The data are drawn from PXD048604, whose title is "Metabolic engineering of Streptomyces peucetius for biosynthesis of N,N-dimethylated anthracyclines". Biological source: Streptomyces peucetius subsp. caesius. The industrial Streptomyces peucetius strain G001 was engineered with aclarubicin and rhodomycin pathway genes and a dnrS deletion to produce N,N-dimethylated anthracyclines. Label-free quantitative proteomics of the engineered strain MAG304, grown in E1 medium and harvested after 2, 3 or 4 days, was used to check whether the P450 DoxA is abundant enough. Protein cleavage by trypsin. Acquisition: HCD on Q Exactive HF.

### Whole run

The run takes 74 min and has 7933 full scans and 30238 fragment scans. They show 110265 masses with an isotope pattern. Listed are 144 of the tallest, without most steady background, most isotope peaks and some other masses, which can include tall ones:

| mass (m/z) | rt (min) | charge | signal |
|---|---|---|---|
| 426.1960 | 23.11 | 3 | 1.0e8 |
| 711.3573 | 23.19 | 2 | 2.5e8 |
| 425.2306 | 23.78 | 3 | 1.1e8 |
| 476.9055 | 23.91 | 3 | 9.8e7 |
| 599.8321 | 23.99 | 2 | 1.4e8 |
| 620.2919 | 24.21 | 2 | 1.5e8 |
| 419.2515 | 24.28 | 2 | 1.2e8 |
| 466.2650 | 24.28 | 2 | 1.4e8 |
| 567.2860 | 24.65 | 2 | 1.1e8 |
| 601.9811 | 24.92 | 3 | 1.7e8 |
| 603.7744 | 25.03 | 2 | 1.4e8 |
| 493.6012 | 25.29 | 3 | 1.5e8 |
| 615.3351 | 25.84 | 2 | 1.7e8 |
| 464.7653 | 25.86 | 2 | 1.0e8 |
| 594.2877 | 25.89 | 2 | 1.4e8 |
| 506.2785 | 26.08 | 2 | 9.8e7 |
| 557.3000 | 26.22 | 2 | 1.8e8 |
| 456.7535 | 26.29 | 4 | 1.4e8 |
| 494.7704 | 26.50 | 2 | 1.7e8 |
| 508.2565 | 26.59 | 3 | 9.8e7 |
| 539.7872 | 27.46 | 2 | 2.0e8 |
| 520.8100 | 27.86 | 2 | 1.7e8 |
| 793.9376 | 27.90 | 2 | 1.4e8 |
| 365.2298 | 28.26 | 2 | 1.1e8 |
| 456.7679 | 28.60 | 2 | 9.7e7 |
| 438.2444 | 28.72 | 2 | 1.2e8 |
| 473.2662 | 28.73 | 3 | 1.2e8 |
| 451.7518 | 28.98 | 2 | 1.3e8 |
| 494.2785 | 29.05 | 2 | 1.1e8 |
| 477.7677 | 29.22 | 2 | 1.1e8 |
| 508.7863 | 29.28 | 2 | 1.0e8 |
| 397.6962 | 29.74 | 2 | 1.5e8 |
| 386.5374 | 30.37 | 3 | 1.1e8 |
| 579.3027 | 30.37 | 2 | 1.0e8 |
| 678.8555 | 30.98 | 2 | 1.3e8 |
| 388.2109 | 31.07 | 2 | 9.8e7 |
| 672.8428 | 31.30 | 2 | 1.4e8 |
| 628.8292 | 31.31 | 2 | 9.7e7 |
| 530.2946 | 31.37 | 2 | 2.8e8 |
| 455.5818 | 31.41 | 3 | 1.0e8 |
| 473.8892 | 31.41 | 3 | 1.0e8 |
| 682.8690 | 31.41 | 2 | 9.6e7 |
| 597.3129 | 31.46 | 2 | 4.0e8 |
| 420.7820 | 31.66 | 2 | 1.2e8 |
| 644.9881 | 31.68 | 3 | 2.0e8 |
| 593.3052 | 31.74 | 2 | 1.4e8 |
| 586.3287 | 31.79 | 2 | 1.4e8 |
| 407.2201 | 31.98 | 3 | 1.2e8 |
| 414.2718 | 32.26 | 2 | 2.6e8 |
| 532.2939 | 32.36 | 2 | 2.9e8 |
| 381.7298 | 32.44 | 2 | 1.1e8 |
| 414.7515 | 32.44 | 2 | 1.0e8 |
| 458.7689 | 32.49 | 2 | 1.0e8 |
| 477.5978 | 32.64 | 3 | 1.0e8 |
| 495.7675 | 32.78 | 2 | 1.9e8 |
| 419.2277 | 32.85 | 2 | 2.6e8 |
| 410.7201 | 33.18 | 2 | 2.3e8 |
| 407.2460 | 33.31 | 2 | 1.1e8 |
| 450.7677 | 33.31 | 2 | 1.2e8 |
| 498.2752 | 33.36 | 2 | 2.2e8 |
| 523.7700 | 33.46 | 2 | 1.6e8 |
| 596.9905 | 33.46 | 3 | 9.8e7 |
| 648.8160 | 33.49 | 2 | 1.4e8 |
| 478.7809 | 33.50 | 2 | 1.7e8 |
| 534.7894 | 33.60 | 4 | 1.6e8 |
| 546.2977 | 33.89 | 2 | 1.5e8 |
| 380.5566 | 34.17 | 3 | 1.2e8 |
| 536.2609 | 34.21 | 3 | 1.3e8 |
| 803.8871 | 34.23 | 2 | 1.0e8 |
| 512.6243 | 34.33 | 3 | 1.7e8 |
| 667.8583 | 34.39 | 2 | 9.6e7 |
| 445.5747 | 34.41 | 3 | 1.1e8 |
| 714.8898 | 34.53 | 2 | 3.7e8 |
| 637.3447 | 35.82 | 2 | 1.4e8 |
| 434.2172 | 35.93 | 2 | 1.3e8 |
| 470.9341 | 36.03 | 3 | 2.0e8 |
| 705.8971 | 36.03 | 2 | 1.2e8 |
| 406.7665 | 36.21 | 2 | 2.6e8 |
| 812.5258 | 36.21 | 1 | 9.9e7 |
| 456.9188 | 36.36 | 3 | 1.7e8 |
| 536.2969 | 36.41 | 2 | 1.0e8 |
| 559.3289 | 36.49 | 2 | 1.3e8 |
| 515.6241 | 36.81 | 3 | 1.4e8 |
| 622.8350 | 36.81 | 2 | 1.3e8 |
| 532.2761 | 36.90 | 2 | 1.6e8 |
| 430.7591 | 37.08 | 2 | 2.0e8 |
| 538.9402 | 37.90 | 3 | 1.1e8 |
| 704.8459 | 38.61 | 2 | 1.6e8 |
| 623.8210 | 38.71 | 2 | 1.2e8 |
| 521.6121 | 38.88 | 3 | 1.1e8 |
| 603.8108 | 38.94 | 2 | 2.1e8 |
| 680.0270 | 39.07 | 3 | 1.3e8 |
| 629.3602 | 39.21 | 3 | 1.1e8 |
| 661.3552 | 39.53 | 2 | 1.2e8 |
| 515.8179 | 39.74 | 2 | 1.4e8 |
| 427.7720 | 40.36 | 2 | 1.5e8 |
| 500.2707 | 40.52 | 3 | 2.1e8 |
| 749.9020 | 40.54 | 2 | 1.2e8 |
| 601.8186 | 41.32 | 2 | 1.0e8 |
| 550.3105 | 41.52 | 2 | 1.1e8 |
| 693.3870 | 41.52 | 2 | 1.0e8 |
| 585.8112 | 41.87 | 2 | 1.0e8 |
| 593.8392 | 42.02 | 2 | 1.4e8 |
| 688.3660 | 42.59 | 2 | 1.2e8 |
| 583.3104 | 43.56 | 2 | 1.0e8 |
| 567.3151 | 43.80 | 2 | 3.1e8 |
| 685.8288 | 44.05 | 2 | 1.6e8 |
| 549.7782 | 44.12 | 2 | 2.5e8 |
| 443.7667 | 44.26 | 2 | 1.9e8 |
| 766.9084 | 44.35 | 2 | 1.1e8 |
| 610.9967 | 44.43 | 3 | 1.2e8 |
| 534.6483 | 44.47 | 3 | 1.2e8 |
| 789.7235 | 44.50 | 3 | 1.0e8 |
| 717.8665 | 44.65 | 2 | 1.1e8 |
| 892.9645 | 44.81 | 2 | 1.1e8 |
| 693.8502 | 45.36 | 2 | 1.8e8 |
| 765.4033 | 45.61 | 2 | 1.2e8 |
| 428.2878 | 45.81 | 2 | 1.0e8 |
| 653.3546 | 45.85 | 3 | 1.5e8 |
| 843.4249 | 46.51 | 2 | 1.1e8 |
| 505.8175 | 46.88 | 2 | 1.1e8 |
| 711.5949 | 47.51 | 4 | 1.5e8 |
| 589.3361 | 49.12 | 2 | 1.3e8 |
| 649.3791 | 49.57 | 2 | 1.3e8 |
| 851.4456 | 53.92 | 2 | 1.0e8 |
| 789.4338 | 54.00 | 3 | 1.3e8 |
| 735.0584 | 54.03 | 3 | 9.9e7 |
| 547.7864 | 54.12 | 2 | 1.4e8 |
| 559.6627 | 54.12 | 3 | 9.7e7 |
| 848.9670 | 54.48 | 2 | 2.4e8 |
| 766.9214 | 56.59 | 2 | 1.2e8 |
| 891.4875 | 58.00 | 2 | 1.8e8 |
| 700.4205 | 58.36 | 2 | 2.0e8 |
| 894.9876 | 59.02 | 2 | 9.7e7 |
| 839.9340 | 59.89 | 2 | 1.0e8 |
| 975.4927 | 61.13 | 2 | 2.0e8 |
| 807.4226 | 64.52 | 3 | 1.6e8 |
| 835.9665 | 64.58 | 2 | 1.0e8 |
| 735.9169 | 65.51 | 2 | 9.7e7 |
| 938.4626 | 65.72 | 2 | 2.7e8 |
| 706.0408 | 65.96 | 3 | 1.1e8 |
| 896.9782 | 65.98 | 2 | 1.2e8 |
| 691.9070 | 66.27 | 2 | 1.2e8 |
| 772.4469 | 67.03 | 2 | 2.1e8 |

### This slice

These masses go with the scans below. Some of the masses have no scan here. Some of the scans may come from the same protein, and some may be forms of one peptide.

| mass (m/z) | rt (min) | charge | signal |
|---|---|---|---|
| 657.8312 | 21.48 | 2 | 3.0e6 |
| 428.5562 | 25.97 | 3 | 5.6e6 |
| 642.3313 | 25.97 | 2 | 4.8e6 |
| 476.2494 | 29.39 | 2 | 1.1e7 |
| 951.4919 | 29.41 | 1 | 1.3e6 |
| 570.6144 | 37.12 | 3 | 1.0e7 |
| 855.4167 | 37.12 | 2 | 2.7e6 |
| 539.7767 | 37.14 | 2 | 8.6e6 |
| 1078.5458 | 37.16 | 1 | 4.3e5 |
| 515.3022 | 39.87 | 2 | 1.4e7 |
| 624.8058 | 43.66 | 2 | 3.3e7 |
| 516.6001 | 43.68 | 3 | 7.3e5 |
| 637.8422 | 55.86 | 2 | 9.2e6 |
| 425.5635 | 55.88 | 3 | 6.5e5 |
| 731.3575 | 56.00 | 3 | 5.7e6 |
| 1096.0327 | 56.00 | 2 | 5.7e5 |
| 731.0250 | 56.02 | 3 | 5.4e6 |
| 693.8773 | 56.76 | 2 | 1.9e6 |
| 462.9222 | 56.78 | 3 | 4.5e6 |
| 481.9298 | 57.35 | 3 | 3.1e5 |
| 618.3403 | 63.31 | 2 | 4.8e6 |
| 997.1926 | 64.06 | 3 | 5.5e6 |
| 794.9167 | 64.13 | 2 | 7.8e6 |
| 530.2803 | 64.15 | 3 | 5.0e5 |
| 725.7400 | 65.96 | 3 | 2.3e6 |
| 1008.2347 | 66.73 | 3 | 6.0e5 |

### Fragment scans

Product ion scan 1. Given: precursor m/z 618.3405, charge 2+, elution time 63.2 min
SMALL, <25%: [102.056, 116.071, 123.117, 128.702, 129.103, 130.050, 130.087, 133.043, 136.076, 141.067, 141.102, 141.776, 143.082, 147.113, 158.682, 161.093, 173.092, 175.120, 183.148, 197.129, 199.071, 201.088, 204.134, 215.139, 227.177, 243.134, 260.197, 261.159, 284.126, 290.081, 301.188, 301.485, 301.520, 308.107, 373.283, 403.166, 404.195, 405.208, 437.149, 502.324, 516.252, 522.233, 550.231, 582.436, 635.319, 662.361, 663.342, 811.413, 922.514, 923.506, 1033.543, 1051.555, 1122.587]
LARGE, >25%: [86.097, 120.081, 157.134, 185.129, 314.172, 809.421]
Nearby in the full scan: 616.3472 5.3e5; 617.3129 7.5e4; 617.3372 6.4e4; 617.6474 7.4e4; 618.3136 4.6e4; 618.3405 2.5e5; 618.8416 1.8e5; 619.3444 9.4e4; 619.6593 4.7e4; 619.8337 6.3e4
Proposed sequence: LAELFC[Carbamidomethyl]EILK, firm, 99%
Protein: Amino acid adenylation domain-containing protein (OGH68_30815, A0ABY6IFC3)
Annotation: 147.113 = y1 | 260.197 = y2 | 373.283 = y3 | 502.324 = y4 | 662.361 = y5 | 809.421 = y6 | 405.208 = y6 2+ | 922.514 = y7 | 1051.555 = y8 | 1122.587 = y9 | 185.129 = b2 | 314.172 = b3 | 129.103 = y1-H2O | 130.087 = y1-NH3 | 1033.543 = y8-H2O | 157.134 = a2 | 173.092 = internal AE-CO | 201.088 = internal AE | 215.139 = internal EL-CO | 227.177 = internal IL | 243.134 = internal EL | 261.159 = internal LF | 290.081 = internal C[Carbamidomethyl]E | 308.107 = internal FC[Carbamidomethyl] | 403.166 = internal C[Carbamidomethyl]EI | 437.149 = internal FC[Carbamidomethyl]E | 516.252 = internal C[Carbamidomethyl]EIL | 550.231 = internal ELFC[Carbamidomethyl] | 86.097 = immonium L/I | 102.056 = immonium E | 120.081 = immonium F | 133.043 = immonium C(cam)

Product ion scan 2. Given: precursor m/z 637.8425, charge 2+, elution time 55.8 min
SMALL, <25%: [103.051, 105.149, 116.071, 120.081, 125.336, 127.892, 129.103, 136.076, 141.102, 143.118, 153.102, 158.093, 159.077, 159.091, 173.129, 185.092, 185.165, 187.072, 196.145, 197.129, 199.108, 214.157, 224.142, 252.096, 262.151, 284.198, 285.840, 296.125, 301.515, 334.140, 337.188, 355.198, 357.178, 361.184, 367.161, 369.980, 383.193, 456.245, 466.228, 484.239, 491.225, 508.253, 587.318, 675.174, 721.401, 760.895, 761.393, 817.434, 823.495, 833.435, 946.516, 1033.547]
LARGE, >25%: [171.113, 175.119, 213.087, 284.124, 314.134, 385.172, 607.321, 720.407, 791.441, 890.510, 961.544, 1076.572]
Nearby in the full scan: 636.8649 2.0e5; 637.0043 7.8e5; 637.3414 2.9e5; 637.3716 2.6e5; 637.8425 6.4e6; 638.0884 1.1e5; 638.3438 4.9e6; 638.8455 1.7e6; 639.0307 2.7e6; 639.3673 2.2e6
Proposed sequence: TPDAVALVFGER, firm, 99%
Protein: Amino acid adenylation domain-containing protein (OGH68_30815, A0ABY6IFC3)
Annotation: 175.119 = y1 | 361.184 = y3 | 508.253 = y4 | 607.321 = y5 | 720.407 = y6 | 791.441 = y7 | 890.510 = y8 | 961.544 = y9 | 1076.572 = y10 | 587.318 = y11 2+ | 199.108 = b2 | 314.134 = b3 | 385.172 = b4 | 484.239 = b5 | 158.093 = y1-NH3 | 491.225 = y4-NH3 | 296.125 = b3-H2O | 367.161 = b4-H2O | 466.228 = b5-H2O | 171.113 = a2 | 357.178 = a4 | 456.245 = a5 | 159.077 = internal DA-CO | 185.092 = internal PD-CO | 187.072 = internal DA | 213.087 = internal PD | 284.124 = internal PDA | 284.198 = internal VAL | 334.140 = internal FGE | 383.193 = internal PDAV | 120.081 = immonium F

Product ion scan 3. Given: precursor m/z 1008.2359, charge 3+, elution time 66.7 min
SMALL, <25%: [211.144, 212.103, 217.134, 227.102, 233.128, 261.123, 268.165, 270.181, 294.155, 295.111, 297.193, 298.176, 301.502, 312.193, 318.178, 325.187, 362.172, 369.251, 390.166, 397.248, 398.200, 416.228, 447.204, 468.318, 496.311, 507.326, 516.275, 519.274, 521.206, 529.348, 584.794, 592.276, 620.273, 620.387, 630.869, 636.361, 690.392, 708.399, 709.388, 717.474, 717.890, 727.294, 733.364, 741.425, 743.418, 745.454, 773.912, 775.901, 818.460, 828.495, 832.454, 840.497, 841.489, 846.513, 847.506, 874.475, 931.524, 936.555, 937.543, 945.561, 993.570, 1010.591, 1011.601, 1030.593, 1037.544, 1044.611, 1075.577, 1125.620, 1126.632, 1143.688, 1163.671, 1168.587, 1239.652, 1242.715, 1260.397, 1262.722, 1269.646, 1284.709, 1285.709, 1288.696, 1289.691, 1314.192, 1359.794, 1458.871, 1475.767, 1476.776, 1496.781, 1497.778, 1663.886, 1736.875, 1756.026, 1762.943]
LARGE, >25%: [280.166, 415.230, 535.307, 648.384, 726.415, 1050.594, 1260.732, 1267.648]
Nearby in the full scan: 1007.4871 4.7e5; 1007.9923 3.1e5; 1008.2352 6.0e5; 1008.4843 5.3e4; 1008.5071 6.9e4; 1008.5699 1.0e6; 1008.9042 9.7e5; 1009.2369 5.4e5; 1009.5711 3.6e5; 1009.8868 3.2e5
Proposed sequence: AHVAGLLPEYMVPALVVPLGGPLPLTPNGK picked at isotope +2, good, 90%
Protein: Amino acid adenylation domain-containing protein (OGH68_30815, A0ABY6IFC3)
Annotation: 318.178 = y3 | 415.230 = y4 | 516.275 = y5 | 726.415 = y7 | 936.555 = y9 | 993.570 = y10 | 1050.594 = y11 | 1163.671 = y12 | 1260.732 = y13 | 630.869 = y13 2+ | 1359.794 = y14 | 1458.871 = y15 | 398.200 = y4-NH3 | 708.399 = y7-H2O | 709.388 = y7-NH3 | 1242.715 = y13-H2O | 212.103 = internal GGP | 268.165 = internal VPA | 312.193 = internal PLT | 325.187 = internal PLGG | 390.166 = internal PEY | 521.206 = internal PEYM | 620.273 = internal PEYMV

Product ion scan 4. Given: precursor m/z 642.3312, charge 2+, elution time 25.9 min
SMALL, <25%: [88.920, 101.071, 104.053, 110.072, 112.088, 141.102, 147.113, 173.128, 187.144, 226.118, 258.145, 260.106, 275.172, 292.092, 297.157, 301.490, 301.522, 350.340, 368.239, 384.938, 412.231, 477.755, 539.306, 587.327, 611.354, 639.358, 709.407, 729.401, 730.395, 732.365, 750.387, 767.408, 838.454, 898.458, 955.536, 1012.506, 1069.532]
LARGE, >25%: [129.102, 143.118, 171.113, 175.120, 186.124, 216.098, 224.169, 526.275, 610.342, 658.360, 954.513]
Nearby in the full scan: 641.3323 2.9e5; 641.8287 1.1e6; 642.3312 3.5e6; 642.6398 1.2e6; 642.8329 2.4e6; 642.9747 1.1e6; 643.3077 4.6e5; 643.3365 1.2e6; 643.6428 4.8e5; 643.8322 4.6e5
Proposed sequence: GLTNMQLNHQK, firm, 99%
Protein: Amino acid adenylation domain-containing protein (OGH68_30815, A0ABY6IFC3)
Annotation: 147.113 = y1 | 275.172 = y2 | 412.231 = y3 | 526.275 = y4 | 639.358 = y5 | 898.458 = y7 | 1012.506 = y8 | 171.113 = b2 | 129.102 = y1-H2O | 258.145 = y2-NH3 | 750.387 = y6-NH3 | 143.118 = a2 | 101.071 = immonium Q | 104.053 = immonium M | 110.072 = immonium H

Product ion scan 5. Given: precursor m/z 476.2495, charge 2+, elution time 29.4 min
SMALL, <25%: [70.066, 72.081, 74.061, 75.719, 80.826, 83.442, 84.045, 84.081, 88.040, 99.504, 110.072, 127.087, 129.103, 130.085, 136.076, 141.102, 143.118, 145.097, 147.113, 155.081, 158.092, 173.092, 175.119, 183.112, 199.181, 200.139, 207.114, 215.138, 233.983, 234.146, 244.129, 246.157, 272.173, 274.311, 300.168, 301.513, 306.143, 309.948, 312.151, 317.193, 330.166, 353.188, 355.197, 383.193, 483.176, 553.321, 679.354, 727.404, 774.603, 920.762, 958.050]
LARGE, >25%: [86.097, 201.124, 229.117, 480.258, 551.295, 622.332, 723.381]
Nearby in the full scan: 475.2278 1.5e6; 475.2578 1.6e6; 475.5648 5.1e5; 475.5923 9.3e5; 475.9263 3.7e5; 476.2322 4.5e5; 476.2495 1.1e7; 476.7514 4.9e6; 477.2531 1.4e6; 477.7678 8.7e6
Proposed sequence: DLTAAYAAR, firm, 99%
Protein: Amino acid adenylation domain-containing protein (OGH68_30815, A0ABY6IFC3)
Annotation: 175.119 = y1 | 246.157 = y2 | 317.193 = y3 | 480.258 = y4 | 551.295 = y5 | 622.332 = y6 | 723.381 = y7 | 229.117 = b2 | 330.166 = b3 | 158.092 = y1-NH3 | 300.168 = y3-NH3 | 353.188 = y7-H2O 2+ | 383.193 = b4-H2O | 88.040 = a1 | 201.124 = a2 | 145.097 = internal TA-CO | 155.081 = internal TA-H2O | 173.092 = internal TA | 215.138 = internal LT | 244.129 = internal TAA | 306.143 = internal AAY | 74.061 = immonium T | 86.097 = immonium L/I | 136.076 = immonium Y

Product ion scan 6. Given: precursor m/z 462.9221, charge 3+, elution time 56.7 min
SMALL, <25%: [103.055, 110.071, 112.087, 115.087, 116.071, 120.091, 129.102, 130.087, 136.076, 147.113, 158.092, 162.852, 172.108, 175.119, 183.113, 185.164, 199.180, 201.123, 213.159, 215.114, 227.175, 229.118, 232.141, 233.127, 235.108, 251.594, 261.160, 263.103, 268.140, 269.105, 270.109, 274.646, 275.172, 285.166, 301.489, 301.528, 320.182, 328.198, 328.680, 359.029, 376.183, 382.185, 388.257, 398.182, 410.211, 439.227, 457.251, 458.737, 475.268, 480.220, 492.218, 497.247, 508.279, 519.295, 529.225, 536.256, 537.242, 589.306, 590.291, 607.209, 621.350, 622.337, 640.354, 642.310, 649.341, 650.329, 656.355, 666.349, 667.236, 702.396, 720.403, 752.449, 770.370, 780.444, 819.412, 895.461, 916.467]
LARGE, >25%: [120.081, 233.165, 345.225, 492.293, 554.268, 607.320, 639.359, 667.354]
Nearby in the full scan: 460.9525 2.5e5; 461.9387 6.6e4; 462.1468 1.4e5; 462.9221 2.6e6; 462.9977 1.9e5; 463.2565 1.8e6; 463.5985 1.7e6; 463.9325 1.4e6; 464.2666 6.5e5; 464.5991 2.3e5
Proposed sequence: QRPDGLLDFLGR, firm, 99%
Protein: Amino acid adenylation domain-containing protein (OGH68_30815, A0ABY6IFC3)
Annotation: 175.119 = y1 | 232.141 = y2 | 345.225 = y3 | 492.293 = y4 | 607.320 = y5 | 720.403 = y6 | 285.166 = b2 | 497.247 = b4 | 554.268 = b5 | 667.354 = b6 | 895.461 = b8 | 158.092 = y1-NH3 | 215.114 = y2-NH3 | 328.198 = y3-NH3 | 475.268 = y4-NH3 | 589.306 = y5-H2O | 590.291 = y5-NH3 | 702.396 = y6-H2O | 268.140 = b2-NH3 | 480.220 = b4-NH3 | 536.256 = b5-H2O | 537.242 = b5-NH3 | 649.341 = b6-H2O | 650.329 = b6-NH3 | 439.227 = b8-H2O 2+ | 639.359 = a6 | 457.251 = precursor-NH3 3+ | 199.180 = internal LL-CO | 201.123 = internal LD-CO | 227.175 = internal LL | 229.118 = internal LD | 233.165 = internal FL-CO | 235.108 = internal DF-CO | 261.160 = internal FL | 263.103 = internal DF | 270.109 = internal PDG | 112.087 = immonium R-NH3 | 120.081 = immonium F

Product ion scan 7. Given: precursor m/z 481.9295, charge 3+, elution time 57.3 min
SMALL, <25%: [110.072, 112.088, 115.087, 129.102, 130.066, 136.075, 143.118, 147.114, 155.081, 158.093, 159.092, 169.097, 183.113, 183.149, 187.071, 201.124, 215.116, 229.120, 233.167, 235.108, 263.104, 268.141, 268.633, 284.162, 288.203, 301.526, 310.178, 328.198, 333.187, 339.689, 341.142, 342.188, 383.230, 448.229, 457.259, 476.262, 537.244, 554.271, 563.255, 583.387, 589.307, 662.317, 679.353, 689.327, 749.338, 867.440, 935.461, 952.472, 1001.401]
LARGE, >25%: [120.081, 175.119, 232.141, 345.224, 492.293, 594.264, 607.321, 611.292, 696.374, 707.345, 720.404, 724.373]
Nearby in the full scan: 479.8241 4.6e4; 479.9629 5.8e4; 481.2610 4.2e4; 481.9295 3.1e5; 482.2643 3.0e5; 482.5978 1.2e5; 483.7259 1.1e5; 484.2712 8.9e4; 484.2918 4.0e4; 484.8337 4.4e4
Compared with scan 6, this peptide measures about 57.02 Da heavier. The peaks in common include that scan's y1, y2, y3, y4, y5 and y6. Moved by the same mass: scan 6's b2 to 342.188, b4 to 554.271, b5 to 611.292, b6 to 724.373.
Proposed sequence: [Carbamidomethyl]-QRPDGLLDFLGR, fair, 65%
Protein: Amino acid adenylation domain-containing protein (OGH68_30815, A0ABY6IFC3), if the peptide is right
Annotation: 175.119 = y1 | 232.141 = y2 | 345.224 = y3 | 492.293 = y4 | 607.321 = y5 | 720.404 = y6 | 342.188 = b2 | 554.271 = b4 | 611.292 = b5 | 724.373 = b6 | 215.116 = y2-NH3 | 328.198 = y3-NH3 | 589.307 = y5-H2O | 537.244 = b4-NH3 | 268.633 = b4-H2O 2+ | 594.264 = b5-NH3 | 707.345 = b6-NH3 | 935.461 = b8-NH3 | 158.093 = a1 | 696.374 = a6 | 201.124 = internal LD-CO | 229.120 = internal LD | 235.108 = internal DF-CO | 263.104 = internal DF | 112.088 = immonium R-NH3 | 120.081 = immonium F

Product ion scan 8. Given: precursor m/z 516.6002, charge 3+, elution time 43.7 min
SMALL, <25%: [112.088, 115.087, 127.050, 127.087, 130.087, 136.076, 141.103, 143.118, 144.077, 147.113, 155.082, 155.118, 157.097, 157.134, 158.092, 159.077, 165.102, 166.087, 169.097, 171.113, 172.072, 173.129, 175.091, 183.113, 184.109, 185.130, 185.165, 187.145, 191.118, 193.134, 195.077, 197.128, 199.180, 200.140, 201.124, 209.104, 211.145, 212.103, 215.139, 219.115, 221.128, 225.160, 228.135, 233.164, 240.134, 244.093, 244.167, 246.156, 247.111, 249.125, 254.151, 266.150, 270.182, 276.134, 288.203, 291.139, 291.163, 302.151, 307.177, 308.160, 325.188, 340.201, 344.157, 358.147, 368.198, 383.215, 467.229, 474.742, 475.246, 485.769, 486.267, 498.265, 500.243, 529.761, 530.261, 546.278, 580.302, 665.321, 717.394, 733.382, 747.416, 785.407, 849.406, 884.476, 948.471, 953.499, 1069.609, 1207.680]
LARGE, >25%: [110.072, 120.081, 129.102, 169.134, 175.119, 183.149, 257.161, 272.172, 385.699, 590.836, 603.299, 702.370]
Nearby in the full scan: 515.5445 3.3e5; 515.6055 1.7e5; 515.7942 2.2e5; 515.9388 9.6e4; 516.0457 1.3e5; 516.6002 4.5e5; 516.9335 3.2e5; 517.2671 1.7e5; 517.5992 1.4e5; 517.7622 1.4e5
Proposed sequence: NPLFQVM[Oxidation]VGYHAR, firm, 99%
Protein: Amino acid adenylation domain-containing protein (OGH68_30815, A0ABY6IFC3)
Annotation: 175.119 = y1 | 246.156 = y2 | 383.215 = y3 | 546.278 = y4 | 603.299 = y5 | 302.151 = y5 2+ | 702.370 = y6 | 849.406 = y7 | 948.471 = y8 | 474.742 = y8 2+ | 212.103 = b2 | 325.188 = b3 | 158.092 = y1-NH3 | 785.407 = y7-CH4SO | 884.476 = y8-CH4SO | 530.261 = y9-NH3 2+ | 195.077 = b2-NH3 | 307.177 = b3-H2O | 308.160 = b3-NH3 | 184.109 = a2 | 110.072 = immonium H | 112.088 = immonium R-NH3 | 120.081 = immonium F | 136.076 = immonium Y | 475.246 = y8 2+ isotope

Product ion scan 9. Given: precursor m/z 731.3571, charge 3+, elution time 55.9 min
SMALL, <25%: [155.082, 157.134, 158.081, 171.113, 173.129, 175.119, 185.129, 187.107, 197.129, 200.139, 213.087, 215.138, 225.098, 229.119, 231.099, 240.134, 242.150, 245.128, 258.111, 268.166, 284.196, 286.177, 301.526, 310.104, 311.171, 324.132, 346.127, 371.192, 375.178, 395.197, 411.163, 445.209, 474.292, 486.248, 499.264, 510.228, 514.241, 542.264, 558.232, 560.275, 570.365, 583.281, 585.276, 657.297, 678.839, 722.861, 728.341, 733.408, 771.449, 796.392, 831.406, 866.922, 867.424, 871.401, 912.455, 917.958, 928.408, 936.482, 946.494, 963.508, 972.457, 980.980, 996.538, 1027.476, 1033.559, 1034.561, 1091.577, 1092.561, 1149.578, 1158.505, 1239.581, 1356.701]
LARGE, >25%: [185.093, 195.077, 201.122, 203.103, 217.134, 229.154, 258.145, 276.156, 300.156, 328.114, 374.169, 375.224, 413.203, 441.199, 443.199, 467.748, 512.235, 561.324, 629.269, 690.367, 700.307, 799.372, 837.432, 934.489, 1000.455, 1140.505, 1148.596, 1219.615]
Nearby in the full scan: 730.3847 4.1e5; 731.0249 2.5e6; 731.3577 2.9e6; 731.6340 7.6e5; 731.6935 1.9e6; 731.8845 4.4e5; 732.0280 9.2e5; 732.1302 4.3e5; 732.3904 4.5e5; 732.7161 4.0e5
Proposed sequence: ETDLAAFSHADVPFESVVEK picked at isotope +1, firm, 99%
Protein: Amino acid adenylation domain-containing protein (OGH68_30815, A0ABY6IFC3)
Annotation: 276.156 = y2 | 375.224 = y3 | 474.292 = y4 | 561.324 = y5 | 690.367 = y6 | 837.432 = y7 | 934.489 = y8 | 467.748 = y8 2+ | 1033.559 = y9 | 1148.596 = y10 | 1219.615 = y11 | 1356.701 = y12 | 678.839 = y12 2+ | 831.406 = y15 2+ | 866.922 = y16 2+ | 980.980 = y18 2+ | 231.099 = b2 | 346.127 = b3 | 972.457 = b9 | 1158.505 = b11 | 258.145 = y2-H2O | 213.087 = b2-H2O | 328.114 = b3-H2O | 441.199 = b4-H2O | 512.235 = b5-H2O | 583.281 = b6-H2O | 1140.505 = b11-H2O | 1239.581 = b12-H2O | 203.103 = a2 | 268.166 = internal SVV-H2O | 286.177 = internal SVV | 300.156 = internal DLA | 324.132 = internal HAD | 371.192 = internal DLAA | 374.169 = internal PFE | 411.163 = internal SHAD | 560.275 = internal PFESV | 867.424 = y16 2+ isotope | 1034.561 = y9 isotope

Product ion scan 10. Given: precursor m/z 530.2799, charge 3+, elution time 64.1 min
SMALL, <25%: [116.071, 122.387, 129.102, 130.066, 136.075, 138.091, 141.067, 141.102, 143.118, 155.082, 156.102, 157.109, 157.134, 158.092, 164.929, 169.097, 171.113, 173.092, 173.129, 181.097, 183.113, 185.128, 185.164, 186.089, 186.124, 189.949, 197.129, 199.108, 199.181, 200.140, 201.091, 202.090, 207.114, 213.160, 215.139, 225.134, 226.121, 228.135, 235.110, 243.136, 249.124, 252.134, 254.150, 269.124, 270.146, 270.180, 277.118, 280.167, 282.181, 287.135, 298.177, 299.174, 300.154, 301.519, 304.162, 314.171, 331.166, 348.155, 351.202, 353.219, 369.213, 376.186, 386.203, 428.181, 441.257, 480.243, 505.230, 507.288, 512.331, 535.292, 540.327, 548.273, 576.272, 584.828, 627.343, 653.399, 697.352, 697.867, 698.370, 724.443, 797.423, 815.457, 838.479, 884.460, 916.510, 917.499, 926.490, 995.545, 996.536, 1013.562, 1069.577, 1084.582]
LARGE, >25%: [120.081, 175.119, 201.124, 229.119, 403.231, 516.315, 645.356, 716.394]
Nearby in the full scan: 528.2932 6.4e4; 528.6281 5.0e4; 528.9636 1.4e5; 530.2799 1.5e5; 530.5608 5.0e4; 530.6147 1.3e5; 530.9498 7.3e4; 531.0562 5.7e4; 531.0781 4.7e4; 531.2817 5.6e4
Proposed sequence: DLFEAPTVAELVER, firm, 99%
Protein: Amino acid adenylation domain-containing protein (OGH68_30815, A0ABY6IFC3)
Annotation: 175.119 = y1 | 304.162 = y2 | 403.231 = y3 | 516.315 = y4 | 645.356 = y5 | 716.394 = y6 | 815.457 = y7 | 916.510 = y8 | 1013.562 = y9 | 507.288 = y9 2+ | 229.119 = b2 | 376.186 = b3 | 505.230 = b4 | 576.272 = b5 | 157.109 = y1-H2O | 158.092 = y1-NH3 | 287.135 = y2-NH3 | 386.203 = y3-NH3 | 627.343 = y5-H2O | 995.545 = y9-H2O | 996.536 = y9-NH3 | 201.124 = a2 | 548.273 = a5 | 141.102 = internal AP-CO | 143.118 = internal VA-CO | 169.097 = internal AP | 171.113 = internal VA | 181.097 = internal PT-H2O | 185.164 = internal LV-CO | 199.108 = internal PT | 213.160 = internal LV | 215.139 = internal EL-CO | 243.136 = internal EL | 249.124 = internal FE-CO | 252.134 = internal APT-H2O | 270.146 = internal APT | 277.118 = internal FE | 280.167 = internal PTV-H2O | 298.177 = internal PTV | 300.154 = internal VAE | 314.171 = internal AEL | 348.155 = internal FEA | 369.213 = internal APTV | 120.081 = immonium F

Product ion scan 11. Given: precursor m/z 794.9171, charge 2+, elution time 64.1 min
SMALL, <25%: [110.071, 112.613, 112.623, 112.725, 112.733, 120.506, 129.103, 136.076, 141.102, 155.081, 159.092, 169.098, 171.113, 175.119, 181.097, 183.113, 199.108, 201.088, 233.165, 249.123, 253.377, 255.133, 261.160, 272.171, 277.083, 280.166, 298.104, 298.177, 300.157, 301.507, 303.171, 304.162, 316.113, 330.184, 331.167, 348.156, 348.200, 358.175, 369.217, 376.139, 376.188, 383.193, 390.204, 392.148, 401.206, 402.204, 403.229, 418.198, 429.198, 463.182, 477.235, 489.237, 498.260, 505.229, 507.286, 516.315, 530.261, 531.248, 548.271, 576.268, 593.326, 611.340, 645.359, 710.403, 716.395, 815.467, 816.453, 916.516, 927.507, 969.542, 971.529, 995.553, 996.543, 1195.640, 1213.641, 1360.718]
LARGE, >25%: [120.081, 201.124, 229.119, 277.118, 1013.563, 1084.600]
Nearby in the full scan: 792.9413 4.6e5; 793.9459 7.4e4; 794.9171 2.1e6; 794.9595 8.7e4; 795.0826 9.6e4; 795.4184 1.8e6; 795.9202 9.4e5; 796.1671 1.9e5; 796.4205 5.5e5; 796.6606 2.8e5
Same neutral mass as scan 10, in a different charge state and at about the same time. Shared peaks include that scan's y3, y4, y5, y6, y7, y8, y9 and y9 2+.
Proposed sequence: DLFEAPTVAELVER, firm, 99%
Protein: Amino acid adenylation domain-containing protein (OGH68_30815, A0ABY6IFC3)
Annotation: 175.119 = y1 | 304.162 = y2 | 403.229 = y3 | 516.315 = y4 | 645.359 = y5 | 716.395 = y6 | 815.467 = y7 | 916.516 = y8 | 1013.563 = y9 | 507.286 = y9 2+ | 1084.600 = y10 | 1213.641 = y11 | 1360.718 = y12 | 229.119 = b2 | 376.188 = b3 | 505.229 = b4 | 576.268 = b5 | 995.553 = y9-H2O | 996.543 = y9-NH3 | 1195.640 = y11-H2O | 358.175 = b3-H2O | 201.124 = a2 | 477.235 = a4 | 548.271 = a5 | 141.102 = internal AP-CO | 169.098 = internal AP | 171.113 = internal VA | 181.097 = internal PT-H2O | 199.108 = internal PT | 201.088 = internal EA | 233.165 = internal LF-CO | 249.123 = internal FE-CO | 261.160 = internal LF | 277.118 = internal FE | 280.166 = internal PTV-H2O | 298.177 = internal PTV | 300.157 = internal VAE | 348.156 = internal FEA | 390.204 = internal LFE | 401.206 = internal TVAE | 498.260 = internal PTVAE | 611.340 = internal PTVAEL | 120.081 = immonium F

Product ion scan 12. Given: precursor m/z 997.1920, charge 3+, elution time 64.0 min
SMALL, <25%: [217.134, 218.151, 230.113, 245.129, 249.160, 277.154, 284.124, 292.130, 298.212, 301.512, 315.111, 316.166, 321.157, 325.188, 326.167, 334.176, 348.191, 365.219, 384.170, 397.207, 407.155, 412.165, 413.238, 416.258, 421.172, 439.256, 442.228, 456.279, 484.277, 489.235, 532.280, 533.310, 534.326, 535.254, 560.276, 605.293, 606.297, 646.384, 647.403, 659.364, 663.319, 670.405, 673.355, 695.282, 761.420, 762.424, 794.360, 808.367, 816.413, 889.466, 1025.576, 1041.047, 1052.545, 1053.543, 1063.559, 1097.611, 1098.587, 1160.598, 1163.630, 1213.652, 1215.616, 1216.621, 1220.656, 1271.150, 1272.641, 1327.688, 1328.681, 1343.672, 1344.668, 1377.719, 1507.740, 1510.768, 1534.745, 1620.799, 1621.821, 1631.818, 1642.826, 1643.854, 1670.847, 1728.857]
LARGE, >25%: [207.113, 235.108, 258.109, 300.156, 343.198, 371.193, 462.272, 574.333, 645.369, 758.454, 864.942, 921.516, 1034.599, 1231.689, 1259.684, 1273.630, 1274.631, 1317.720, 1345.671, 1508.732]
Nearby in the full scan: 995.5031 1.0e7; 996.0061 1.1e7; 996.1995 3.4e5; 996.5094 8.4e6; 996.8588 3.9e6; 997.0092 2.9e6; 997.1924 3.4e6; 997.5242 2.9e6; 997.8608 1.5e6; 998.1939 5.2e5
Proposed sequence: AYVLDTMLRPVPPGC[Carbamidomethyl]PGELYIAGTGLAR picked at isotope +2, firm, 99%
Protein: Amino acid adenylation domain-containing protein (OGH68_30815, A0ABY6IFC3)
Annotation: 416.258 = y4 | 574.333 = y6 | 645.369 = y7 | 758.454 = y8 | 921.516 = y9 | 1034.599 = y10 | 1163.630 = y11 | 1220.656 = y12 | 1317.720 = y13 | 659.364 = y13 2+ | 1534.745 = y15 | 1631.818 = y16 | 816.413 = y16 2+ | 1728.857 = y17 | 864.942 = y17 2+ | 1041.047 = y20 2+ | 1097.611 = y21 2+ | 1213.652 = y23 2+ | 1271.150 = y24 2+ | 1327.688 = y25 2+ | 235.108 = b2 | 334.176 = b3 | 794.360 = b7 | 1063.559 = b9 | 532.280 = b9 2+ | 1160.598 = b10 | 1259.684 = b11 | 1670.847 = b15 | 316.166 = b3-H2O | 889.466 = b8-H2O | 207.113 = a2 | 1231.689 = a11 | 230.113 = internal AGT | 284.124 = internal PGE | 300.156 = internal GEL | 315.111 = internal PGC[Carbamidomethyl] | 343.198 = internal IAGT | 348.191 = internal YIA | 397.207 = internal PGEL | 412.165 = internal PPGC[Carbamidomethyl] | 673.355 = internal PGELYI

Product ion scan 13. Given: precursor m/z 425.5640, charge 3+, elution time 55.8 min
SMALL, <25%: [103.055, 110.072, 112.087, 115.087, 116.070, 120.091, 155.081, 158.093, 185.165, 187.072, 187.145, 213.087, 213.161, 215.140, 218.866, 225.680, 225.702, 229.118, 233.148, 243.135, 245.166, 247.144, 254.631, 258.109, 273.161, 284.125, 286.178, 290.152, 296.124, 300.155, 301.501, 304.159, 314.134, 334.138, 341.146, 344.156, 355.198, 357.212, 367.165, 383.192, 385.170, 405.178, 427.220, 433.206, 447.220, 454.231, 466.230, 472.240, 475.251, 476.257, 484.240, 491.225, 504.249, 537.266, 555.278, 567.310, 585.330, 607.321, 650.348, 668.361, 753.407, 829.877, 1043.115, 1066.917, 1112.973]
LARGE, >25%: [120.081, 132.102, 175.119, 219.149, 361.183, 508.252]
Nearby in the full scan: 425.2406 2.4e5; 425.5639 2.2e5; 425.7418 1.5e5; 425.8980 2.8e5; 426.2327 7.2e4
The same neutral mass as scan 2, at another charge and at about the same time. Shared peaks include that scan's b3, b4, b5, y1, y3, y4 and y5.
Proposed sequence: TPDAVALVFGER, firm, 99%
Protein: Amino acid adenylation domain-containing protein (OGH68_30815, A0ABY6IFC3)
Annotation: 175.119 = y1 | 304.159 = y2 | 361.183 = y3 | 508.252 = y4 | 254.631 = y4 2+ | 607.321 = y5 | 314.134 = b3 | 385.170 = b4 | 484.240 = b5 | 555.278 = b6 | 668.361 = b7 | 158.093 = y1-NH3 | 344.156 = y3-NH3 | 491.225 = y4-NH3 | 296.124 = b3-H2O | 367.165 = b4-H2O | 466.230 = b5-H2O | 537.266 = b6-H2O | 650.348 = b7-H2O | 185.165 = internal LV-CO | 187.072 = internal DA | 213.087 = internal PD | 213.161 = internal LV | 219.149 = internal VF-CO | 247.144 = internal VF | 284.125 = internal PDA | 334.138 = internal FGE | 383.192 = internal PDAV | 433.206 = internal VFGE | 454.231 = internal PDAVA | 567.310 = internal PDAVAL | 112.087 = immonium R-NH3 | 120.081 = immonium F

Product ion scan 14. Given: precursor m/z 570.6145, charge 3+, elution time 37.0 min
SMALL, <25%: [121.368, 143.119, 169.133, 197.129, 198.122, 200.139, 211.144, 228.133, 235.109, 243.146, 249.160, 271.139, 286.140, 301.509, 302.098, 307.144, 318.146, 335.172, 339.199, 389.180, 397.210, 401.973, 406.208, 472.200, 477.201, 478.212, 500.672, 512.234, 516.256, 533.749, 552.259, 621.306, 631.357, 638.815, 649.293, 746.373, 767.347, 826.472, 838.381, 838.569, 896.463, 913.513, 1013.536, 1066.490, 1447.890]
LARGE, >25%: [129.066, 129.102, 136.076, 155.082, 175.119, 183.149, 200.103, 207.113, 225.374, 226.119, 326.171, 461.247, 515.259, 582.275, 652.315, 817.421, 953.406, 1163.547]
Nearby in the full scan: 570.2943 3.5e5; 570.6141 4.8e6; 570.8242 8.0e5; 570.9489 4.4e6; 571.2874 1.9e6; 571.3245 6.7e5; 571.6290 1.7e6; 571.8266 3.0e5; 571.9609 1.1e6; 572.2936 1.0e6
Proposed sequence: AGAAYLPLDADHPQDR, firm, 99%
Protein: Amino acid adenylation domain-containing protein (OGH68_30815, A0ABY6IFC3)
Annotation: 175.119 = y1 | 515.259 = y4 | 652.315 = y5 | 767.347 = y6 | 838.381 = y7 | 953.406 = y8 | 1066.490 = y9 | 533.749 = y9 2+ | 1163.547 = y10 | 582.275 = y10 2+ | 638.815 = y11 2+ | 129.066 = b2 | 200.103 = b3 | 271.139 = b4 | 318.146 = y5-NH3 2+ | 243.146 = a4 | 183.149 = internal LP-CO | 198.122 = internal PQ-CO | 207.113 = internal AY-CO | 211.144 = internal LP | 226.119 = internal PQ | 235.109 = internal AY | 302.098 = internal DAD | 326.171 = internal PLD | 397.210 = internal PLDA | 512.234 = internal PLDAD | 649.293 = internal PLDADH | 136.076 = immonium Y

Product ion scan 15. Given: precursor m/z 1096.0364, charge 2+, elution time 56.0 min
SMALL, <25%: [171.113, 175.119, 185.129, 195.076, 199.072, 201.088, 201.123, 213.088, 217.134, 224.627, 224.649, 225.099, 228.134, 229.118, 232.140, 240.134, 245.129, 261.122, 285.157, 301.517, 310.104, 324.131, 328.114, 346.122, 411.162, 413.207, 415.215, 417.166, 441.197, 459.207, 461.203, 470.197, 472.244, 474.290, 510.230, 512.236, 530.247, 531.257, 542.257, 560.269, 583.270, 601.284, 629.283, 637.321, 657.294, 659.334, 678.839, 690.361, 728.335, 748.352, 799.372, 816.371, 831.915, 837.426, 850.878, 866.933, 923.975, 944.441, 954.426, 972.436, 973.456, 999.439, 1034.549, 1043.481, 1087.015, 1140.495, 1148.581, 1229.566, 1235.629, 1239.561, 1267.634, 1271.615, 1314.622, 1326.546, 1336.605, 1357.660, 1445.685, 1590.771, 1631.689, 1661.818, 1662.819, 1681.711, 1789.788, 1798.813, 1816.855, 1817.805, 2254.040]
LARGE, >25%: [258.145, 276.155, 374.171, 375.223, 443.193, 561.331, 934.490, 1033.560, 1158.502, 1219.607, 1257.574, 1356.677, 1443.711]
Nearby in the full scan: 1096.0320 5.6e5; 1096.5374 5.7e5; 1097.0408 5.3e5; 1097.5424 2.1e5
Proposed sequence: ETDLAAFSHADVPFESVVEK, firm, 99%
Protein: Amino acid adenylation domain-containing protein (OGH68_30815, A0ABY6IFC3)
Annotation: 276.155 = y2 | 375.223 = y3 | 474.290 = y4 | 561.331 = y5 | 690.361 = y6 | 837.426 = y7 | 934.490 = y8 | 1033.560 = y9 | 1148.581 = y10 | 1219.607 = y11 | 1356.677 = y12 | 678.839 = y12 2+ | 1443.711 = y13 | 1590.771 = y14 | 1661.818 = y15 | 866.933 = y16 2+ | 346.122 = b3 | 459.207 = b4 | 530.247 = b5 | 601.284 = b6 | 748.352 = b7 | 972.436 = b9 | 1043.481 = b10 | 1158.502 = b11 | 1257.574 = b12 | 629.283 = b12 2+ | 1816.855 = b17 | 258.145 = y2-H2O | 213.088 = b2-H2O | 328.114 = b3-H2O | 441.197 = b4-H2O | 512.236 = b5-H2O | 583.270 = b6-H2O | 954.426 = b9-H2O | 1140.495 = b11-H2O | 1239.561 = b12-H2O | 1336.605 = b13-H2O | 1798.813 = b17-H2O | 944.441 = a9 | 1087.015 = precursor-H2O 2+ | 185.129 = internal LA | 201.123 = internal DL-CO | 217.134 = internal PF-CO | 225.099 = internal SH | 229.118 = internal DL | 245.129 = internal PF | 324.131 = internal HAD | 374.171 = internal PFE | 411.162 = internal SHAD | 415.215 = internal ESVV | 461.203 = internal PFES | 560.269 = internal PFESV | 659.334 = internal PFESVV | 1662.819 = y15 isotope

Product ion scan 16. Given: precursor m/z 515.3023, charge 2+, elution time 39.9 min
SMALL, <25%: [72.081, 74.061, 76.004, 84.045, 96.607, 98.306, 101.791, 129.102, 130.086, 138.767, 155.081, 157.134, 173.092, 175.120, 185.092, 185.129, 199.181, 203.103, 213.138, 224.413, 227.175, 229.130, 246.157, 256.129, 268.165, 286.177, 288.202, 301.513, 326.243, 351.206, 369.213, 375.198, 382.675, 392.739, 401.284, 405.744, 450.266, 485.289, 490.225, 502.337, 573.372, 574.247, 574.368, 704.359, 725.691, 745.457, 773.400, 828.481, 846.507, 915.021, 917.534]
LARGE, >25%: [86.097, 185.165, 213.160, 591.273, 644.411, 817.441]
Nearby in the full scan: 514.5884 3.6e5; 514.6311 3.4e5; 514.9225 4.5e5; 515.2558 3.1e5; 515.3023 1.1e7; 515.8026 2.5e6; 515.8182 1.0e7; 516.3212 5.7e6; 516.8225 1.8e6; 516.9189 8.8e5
Proposed sequence: LVLITDEAR, firm, 99%
Protein: Amino acid adenylation domain-containing protein (OGH68_30815, A0ABY6IFC3)
Annotation: 175.120 = y1 | 246.157 = y2 | 375.198 = y3 | 490.225 = y4 | 591.273 = y5 | 704.359 = y6 | 817.441 = y7 | 213.160 = b2 | 326.243 = b3 | 229.130 = y2-NH3 | 574.247 = y5-NH3 | 185.165 = a2 | 199.181 = internal LI-CO | 227.175 = internal LI | 72.081 = immonium V | 74.061 = immonium T | 84.045 = immonium E-H2O | 86.097 = immonium L/I
Likely interfering peptide: LATTAATLLR/2 at m/z 515.82, with 185.129 = b2 | 286.177 = b3 | 288.202 = y2 | 401.284 = y3 | 502.337 = y4 | 573.372 = y5 | 644.411 = y6 | 745.457 = y7 | 846.507 = y8

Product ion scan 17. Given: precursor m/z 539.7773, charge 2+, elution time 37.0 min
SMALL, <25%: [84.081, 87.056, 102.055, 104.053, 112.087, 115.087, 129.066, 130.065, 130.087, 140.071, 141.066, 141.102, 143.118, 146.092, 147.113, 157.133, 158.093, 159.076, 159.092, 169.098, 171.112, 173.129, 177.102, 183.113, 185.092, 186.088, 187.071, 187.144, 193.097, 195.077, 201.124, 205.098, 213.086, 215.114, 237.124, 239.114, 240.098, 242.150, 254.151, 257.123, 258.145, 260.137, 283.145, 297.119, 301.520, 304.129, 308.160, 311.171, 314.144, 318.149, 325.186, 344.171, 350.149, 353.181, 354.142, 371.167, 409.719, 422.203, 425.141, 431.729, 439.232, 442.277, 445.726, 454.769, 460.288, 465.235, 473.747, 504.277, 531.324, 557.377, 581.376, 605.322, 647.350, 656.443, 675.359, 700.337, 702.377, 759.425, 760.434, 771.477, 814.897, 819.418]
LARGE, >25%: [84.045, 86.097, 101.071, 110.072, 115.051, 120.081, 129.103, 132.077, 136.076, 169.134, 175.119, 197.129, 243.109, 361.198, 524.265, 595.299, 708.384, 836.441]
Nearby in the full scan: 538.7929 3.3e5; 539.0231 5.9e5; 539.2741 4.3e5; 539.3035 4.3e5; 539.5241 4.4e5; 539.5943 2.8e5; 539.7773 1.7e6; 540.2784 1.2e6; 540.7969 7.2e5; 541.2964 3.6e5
Proposed sequence: GGQQLAYWR, firm, 99%
Protein: Amino acid adenylation domain-containing protein (OGH68_30815, A0ABY6IFC3)
Annotation: 175.119 = y1 | 361.198 = y2 | 524.265 = y3 | 595.299 = y4 | 708.384 = y5 | 836.441 = y6 | 115.051 = b2 | 243.109 = b3 | 371.167 = b4 | 158.093 = y1-NH3 | 344.171 = y2-NH3 | 819.418 = y6-NH3 | 354.142 = b4-NH3 | 700.337 = b7-H2O | 87.056 = a2 | 215.114 = a3 | 186.088 = internal GQ | 242.150 = internal QL | 257.123 = internal QQ | 314.144 = internal GQQ | 350.149 = internal YW | 84.045 = immonium Q-NH3 | 86.097 = immonium L/I | 101.071 = immonium Q | 112.087 = immonium R-NH3 | 136.076 = immonium Y | 159.092 = immonium W

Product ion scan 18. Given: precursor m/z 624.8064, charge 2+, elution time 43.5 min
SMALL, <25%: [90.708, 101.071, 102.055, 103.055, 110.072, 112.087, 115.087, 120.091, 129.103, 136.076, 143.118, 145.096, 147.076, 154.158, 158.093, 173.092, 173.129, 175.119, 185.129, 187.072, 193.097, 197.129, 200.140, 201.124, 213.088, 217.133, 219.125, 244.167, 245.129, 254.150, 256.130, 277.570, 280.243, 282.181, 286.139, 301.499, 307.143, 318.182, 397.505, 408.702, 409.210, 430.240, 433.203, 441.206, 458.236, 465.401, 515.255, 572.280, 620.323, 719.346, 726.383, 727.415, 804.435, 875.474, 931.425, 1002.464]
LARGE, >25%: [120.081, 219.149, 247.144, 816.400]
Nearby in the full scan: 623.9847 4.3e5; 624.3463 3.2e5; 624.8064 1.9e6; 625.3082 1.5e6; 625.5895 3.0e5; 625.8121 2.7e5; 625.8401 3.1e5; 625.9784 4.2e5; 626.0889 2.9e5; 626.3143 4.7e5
Proposed sequence: FVADPFGGPGER, firm, 99%
Protein: Amino acid adenylation domain-containing protein (OGH68_30815, A0ABY6IFC3)
Annotation: 175.119 = y1 | 458.236 = y4 | 515.255 = y5 | 572.280 = y6 | 719.346 = y7 | 816.400 = y8 | 408.702 = y8 2+ | 931.425 = y9 | 1002.464 = y10 | 247.144 = b2 | 318.182 = b3 | 158.093 = y1-NH3 | 441.206 = y4-NH3 | 219.149 = a2 | 187.072 = internal AD | 213.088 = internal DP | 217.133 = internal PF-CO | 245.129 = internal PF | 286.139 = internal VAD | 102.055 = immonium E | 112.087 = immonium R-NH3 | 120.081 = immonium F

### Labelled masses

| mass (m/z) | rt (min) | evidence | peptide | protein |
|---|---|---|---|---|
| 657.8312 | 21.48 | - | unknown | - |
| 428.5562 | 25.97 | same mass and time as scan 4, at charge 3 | GLTNMQLNHQK | Amino acid adenylation domain-containing protein (A0ABY6IFC3) |
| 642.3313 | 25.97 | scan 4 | GLTNMQLNHQK | Amino acid adenylation domain-containing protein (A0ABY6IFC3) |
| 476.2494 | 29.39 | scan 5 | DLTAAYAAR | Amino acid adenylation domain-containing protein (A0ABY6IFC3) |
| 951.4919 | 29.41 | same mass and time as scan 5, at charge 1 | DLTAAYAAR | Amino acid adenylation domain-containing protein (A0ABY6IFC3) |
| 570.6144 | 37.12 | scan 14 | AGAAYLPLDADHPQDR | Amino acid adenylation domain-containing protein (A0ABY6IFC3) |
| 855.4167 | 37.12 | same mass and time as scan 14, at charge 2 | AGAAYLPLDADHPQDR | Amino acid adenylation domain-containing protein (A0ABY6IFC3) |
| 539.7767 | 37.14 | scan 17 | GGQQLAYWR | Amino acid adenylation domain-containing protein (A0ABY6IFC3) |
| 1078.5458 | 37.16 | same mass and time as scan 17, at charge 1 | GGQQLAYWR | Amino acid adenylation domain-containing protein (A0ABY6IFC3) |
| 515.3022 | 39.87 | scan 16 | LVLITDEAR | Amino acid adenylation domain-containing protein (A0ABY6IFC3) |
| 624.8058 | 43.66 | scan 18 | FVADPFGGPGER | Amino acid adenylation domain-containing protein (A0ABY6IFC3) |
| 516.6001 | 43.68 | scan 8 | NPLFQVM[Oxidation]VGYHAR | Amino acid adenylation domain-containing protein (A0ABY6IFC3) |
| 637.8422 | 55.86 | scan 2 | TPDAVALVFGER | Amino acid adenylation domain-containing protein (A0ABY6IFC3) |
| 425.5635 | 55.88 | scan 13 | TPDAVALVFGER | Amino acid adenylation domain-containing protein (A0ABY6IFC3) |
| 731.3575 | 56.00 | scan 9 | ETDLAAFSHADVPFESVVEK picked at isotope +1 | Amino acid adenylation domain-containing protein (A0ABY6IFC3) |
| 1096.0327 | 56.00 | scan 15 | ETDLAAFSHADVPFESVVEK | Amino acid adenylation domain-containing protein (A0ABY6IFC3) |
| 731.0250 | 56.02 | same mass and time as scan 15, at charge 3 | ETDLAAFSHADVPFESVVEK | Amino acid adenylation domain-containing protein (A0ABY6IFC3) |
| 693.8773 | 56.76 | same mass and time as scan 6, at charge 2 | QRPDGLLDFLGR | Amino acid adenylation domain-containing protein (A0ABY6IFC3) |
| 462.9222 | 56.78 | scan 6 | QRPDGLLDFLGR | Amino acid adenylation domain-containing protein (A0ABY6IFC3) |
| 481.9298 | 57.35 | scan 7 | [Carbamidomethyl]-QRPDGLLDFLGR (uncertain) | Amino acid adenylation domain-containing protein (A0ABY6IFC3), if the peptide is right |
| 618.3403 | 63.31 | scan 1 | LAELFC[Carbamidomethyl]EILK | Amino acid adenylation domain-containing protein (A0ABY6IFC3) |
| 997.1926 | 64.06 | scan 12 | AYVLDTMLRPVPPGC[Carbamidomethyl]PGELYIAGTGLAR picked at isotope +2 | Amino acid adenylation domain-containing protein (A0ABY6IFC3) |
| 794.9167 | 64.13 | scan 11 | DLFEAPTVAELVER | Amino acid adenylation domain-containing protein (A0ABY6IFC3) |
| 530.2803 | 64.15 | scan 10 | DLFEAPTVAELVER | Amino acid adenylation domain-containing protein (A0ABY6IFC3) |
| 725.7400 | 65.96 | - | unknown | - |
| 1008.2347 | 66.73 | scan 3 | AHVAGLLPEYMVPALVVPLGGPLPLTPNGK picked at isotope +2 | Amino acid adenylation domain-containing protein (A0ABY6IFC3) |

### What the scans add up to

- Scans 1, 2, 3, 4, 5, 6, 8, 9, 10, 11, 12, 13, 14, 15, 16, 17 and 18: 14 peptides of Amino acid adenylation domain-containing protein (OGH68_30815, A0ABY6IFC3). These scans cover residues 532-547, 1866-1877, 2642-2653, 2811-2821, 2976-3003, 3037-3048, 3219-3232, 3567-3586, 3596-3608, 3933-3941, 4175-4204, 4232-4241, 4447-4455 and 4491-4499 of its 4747 residues. Scan 7 may belong here too.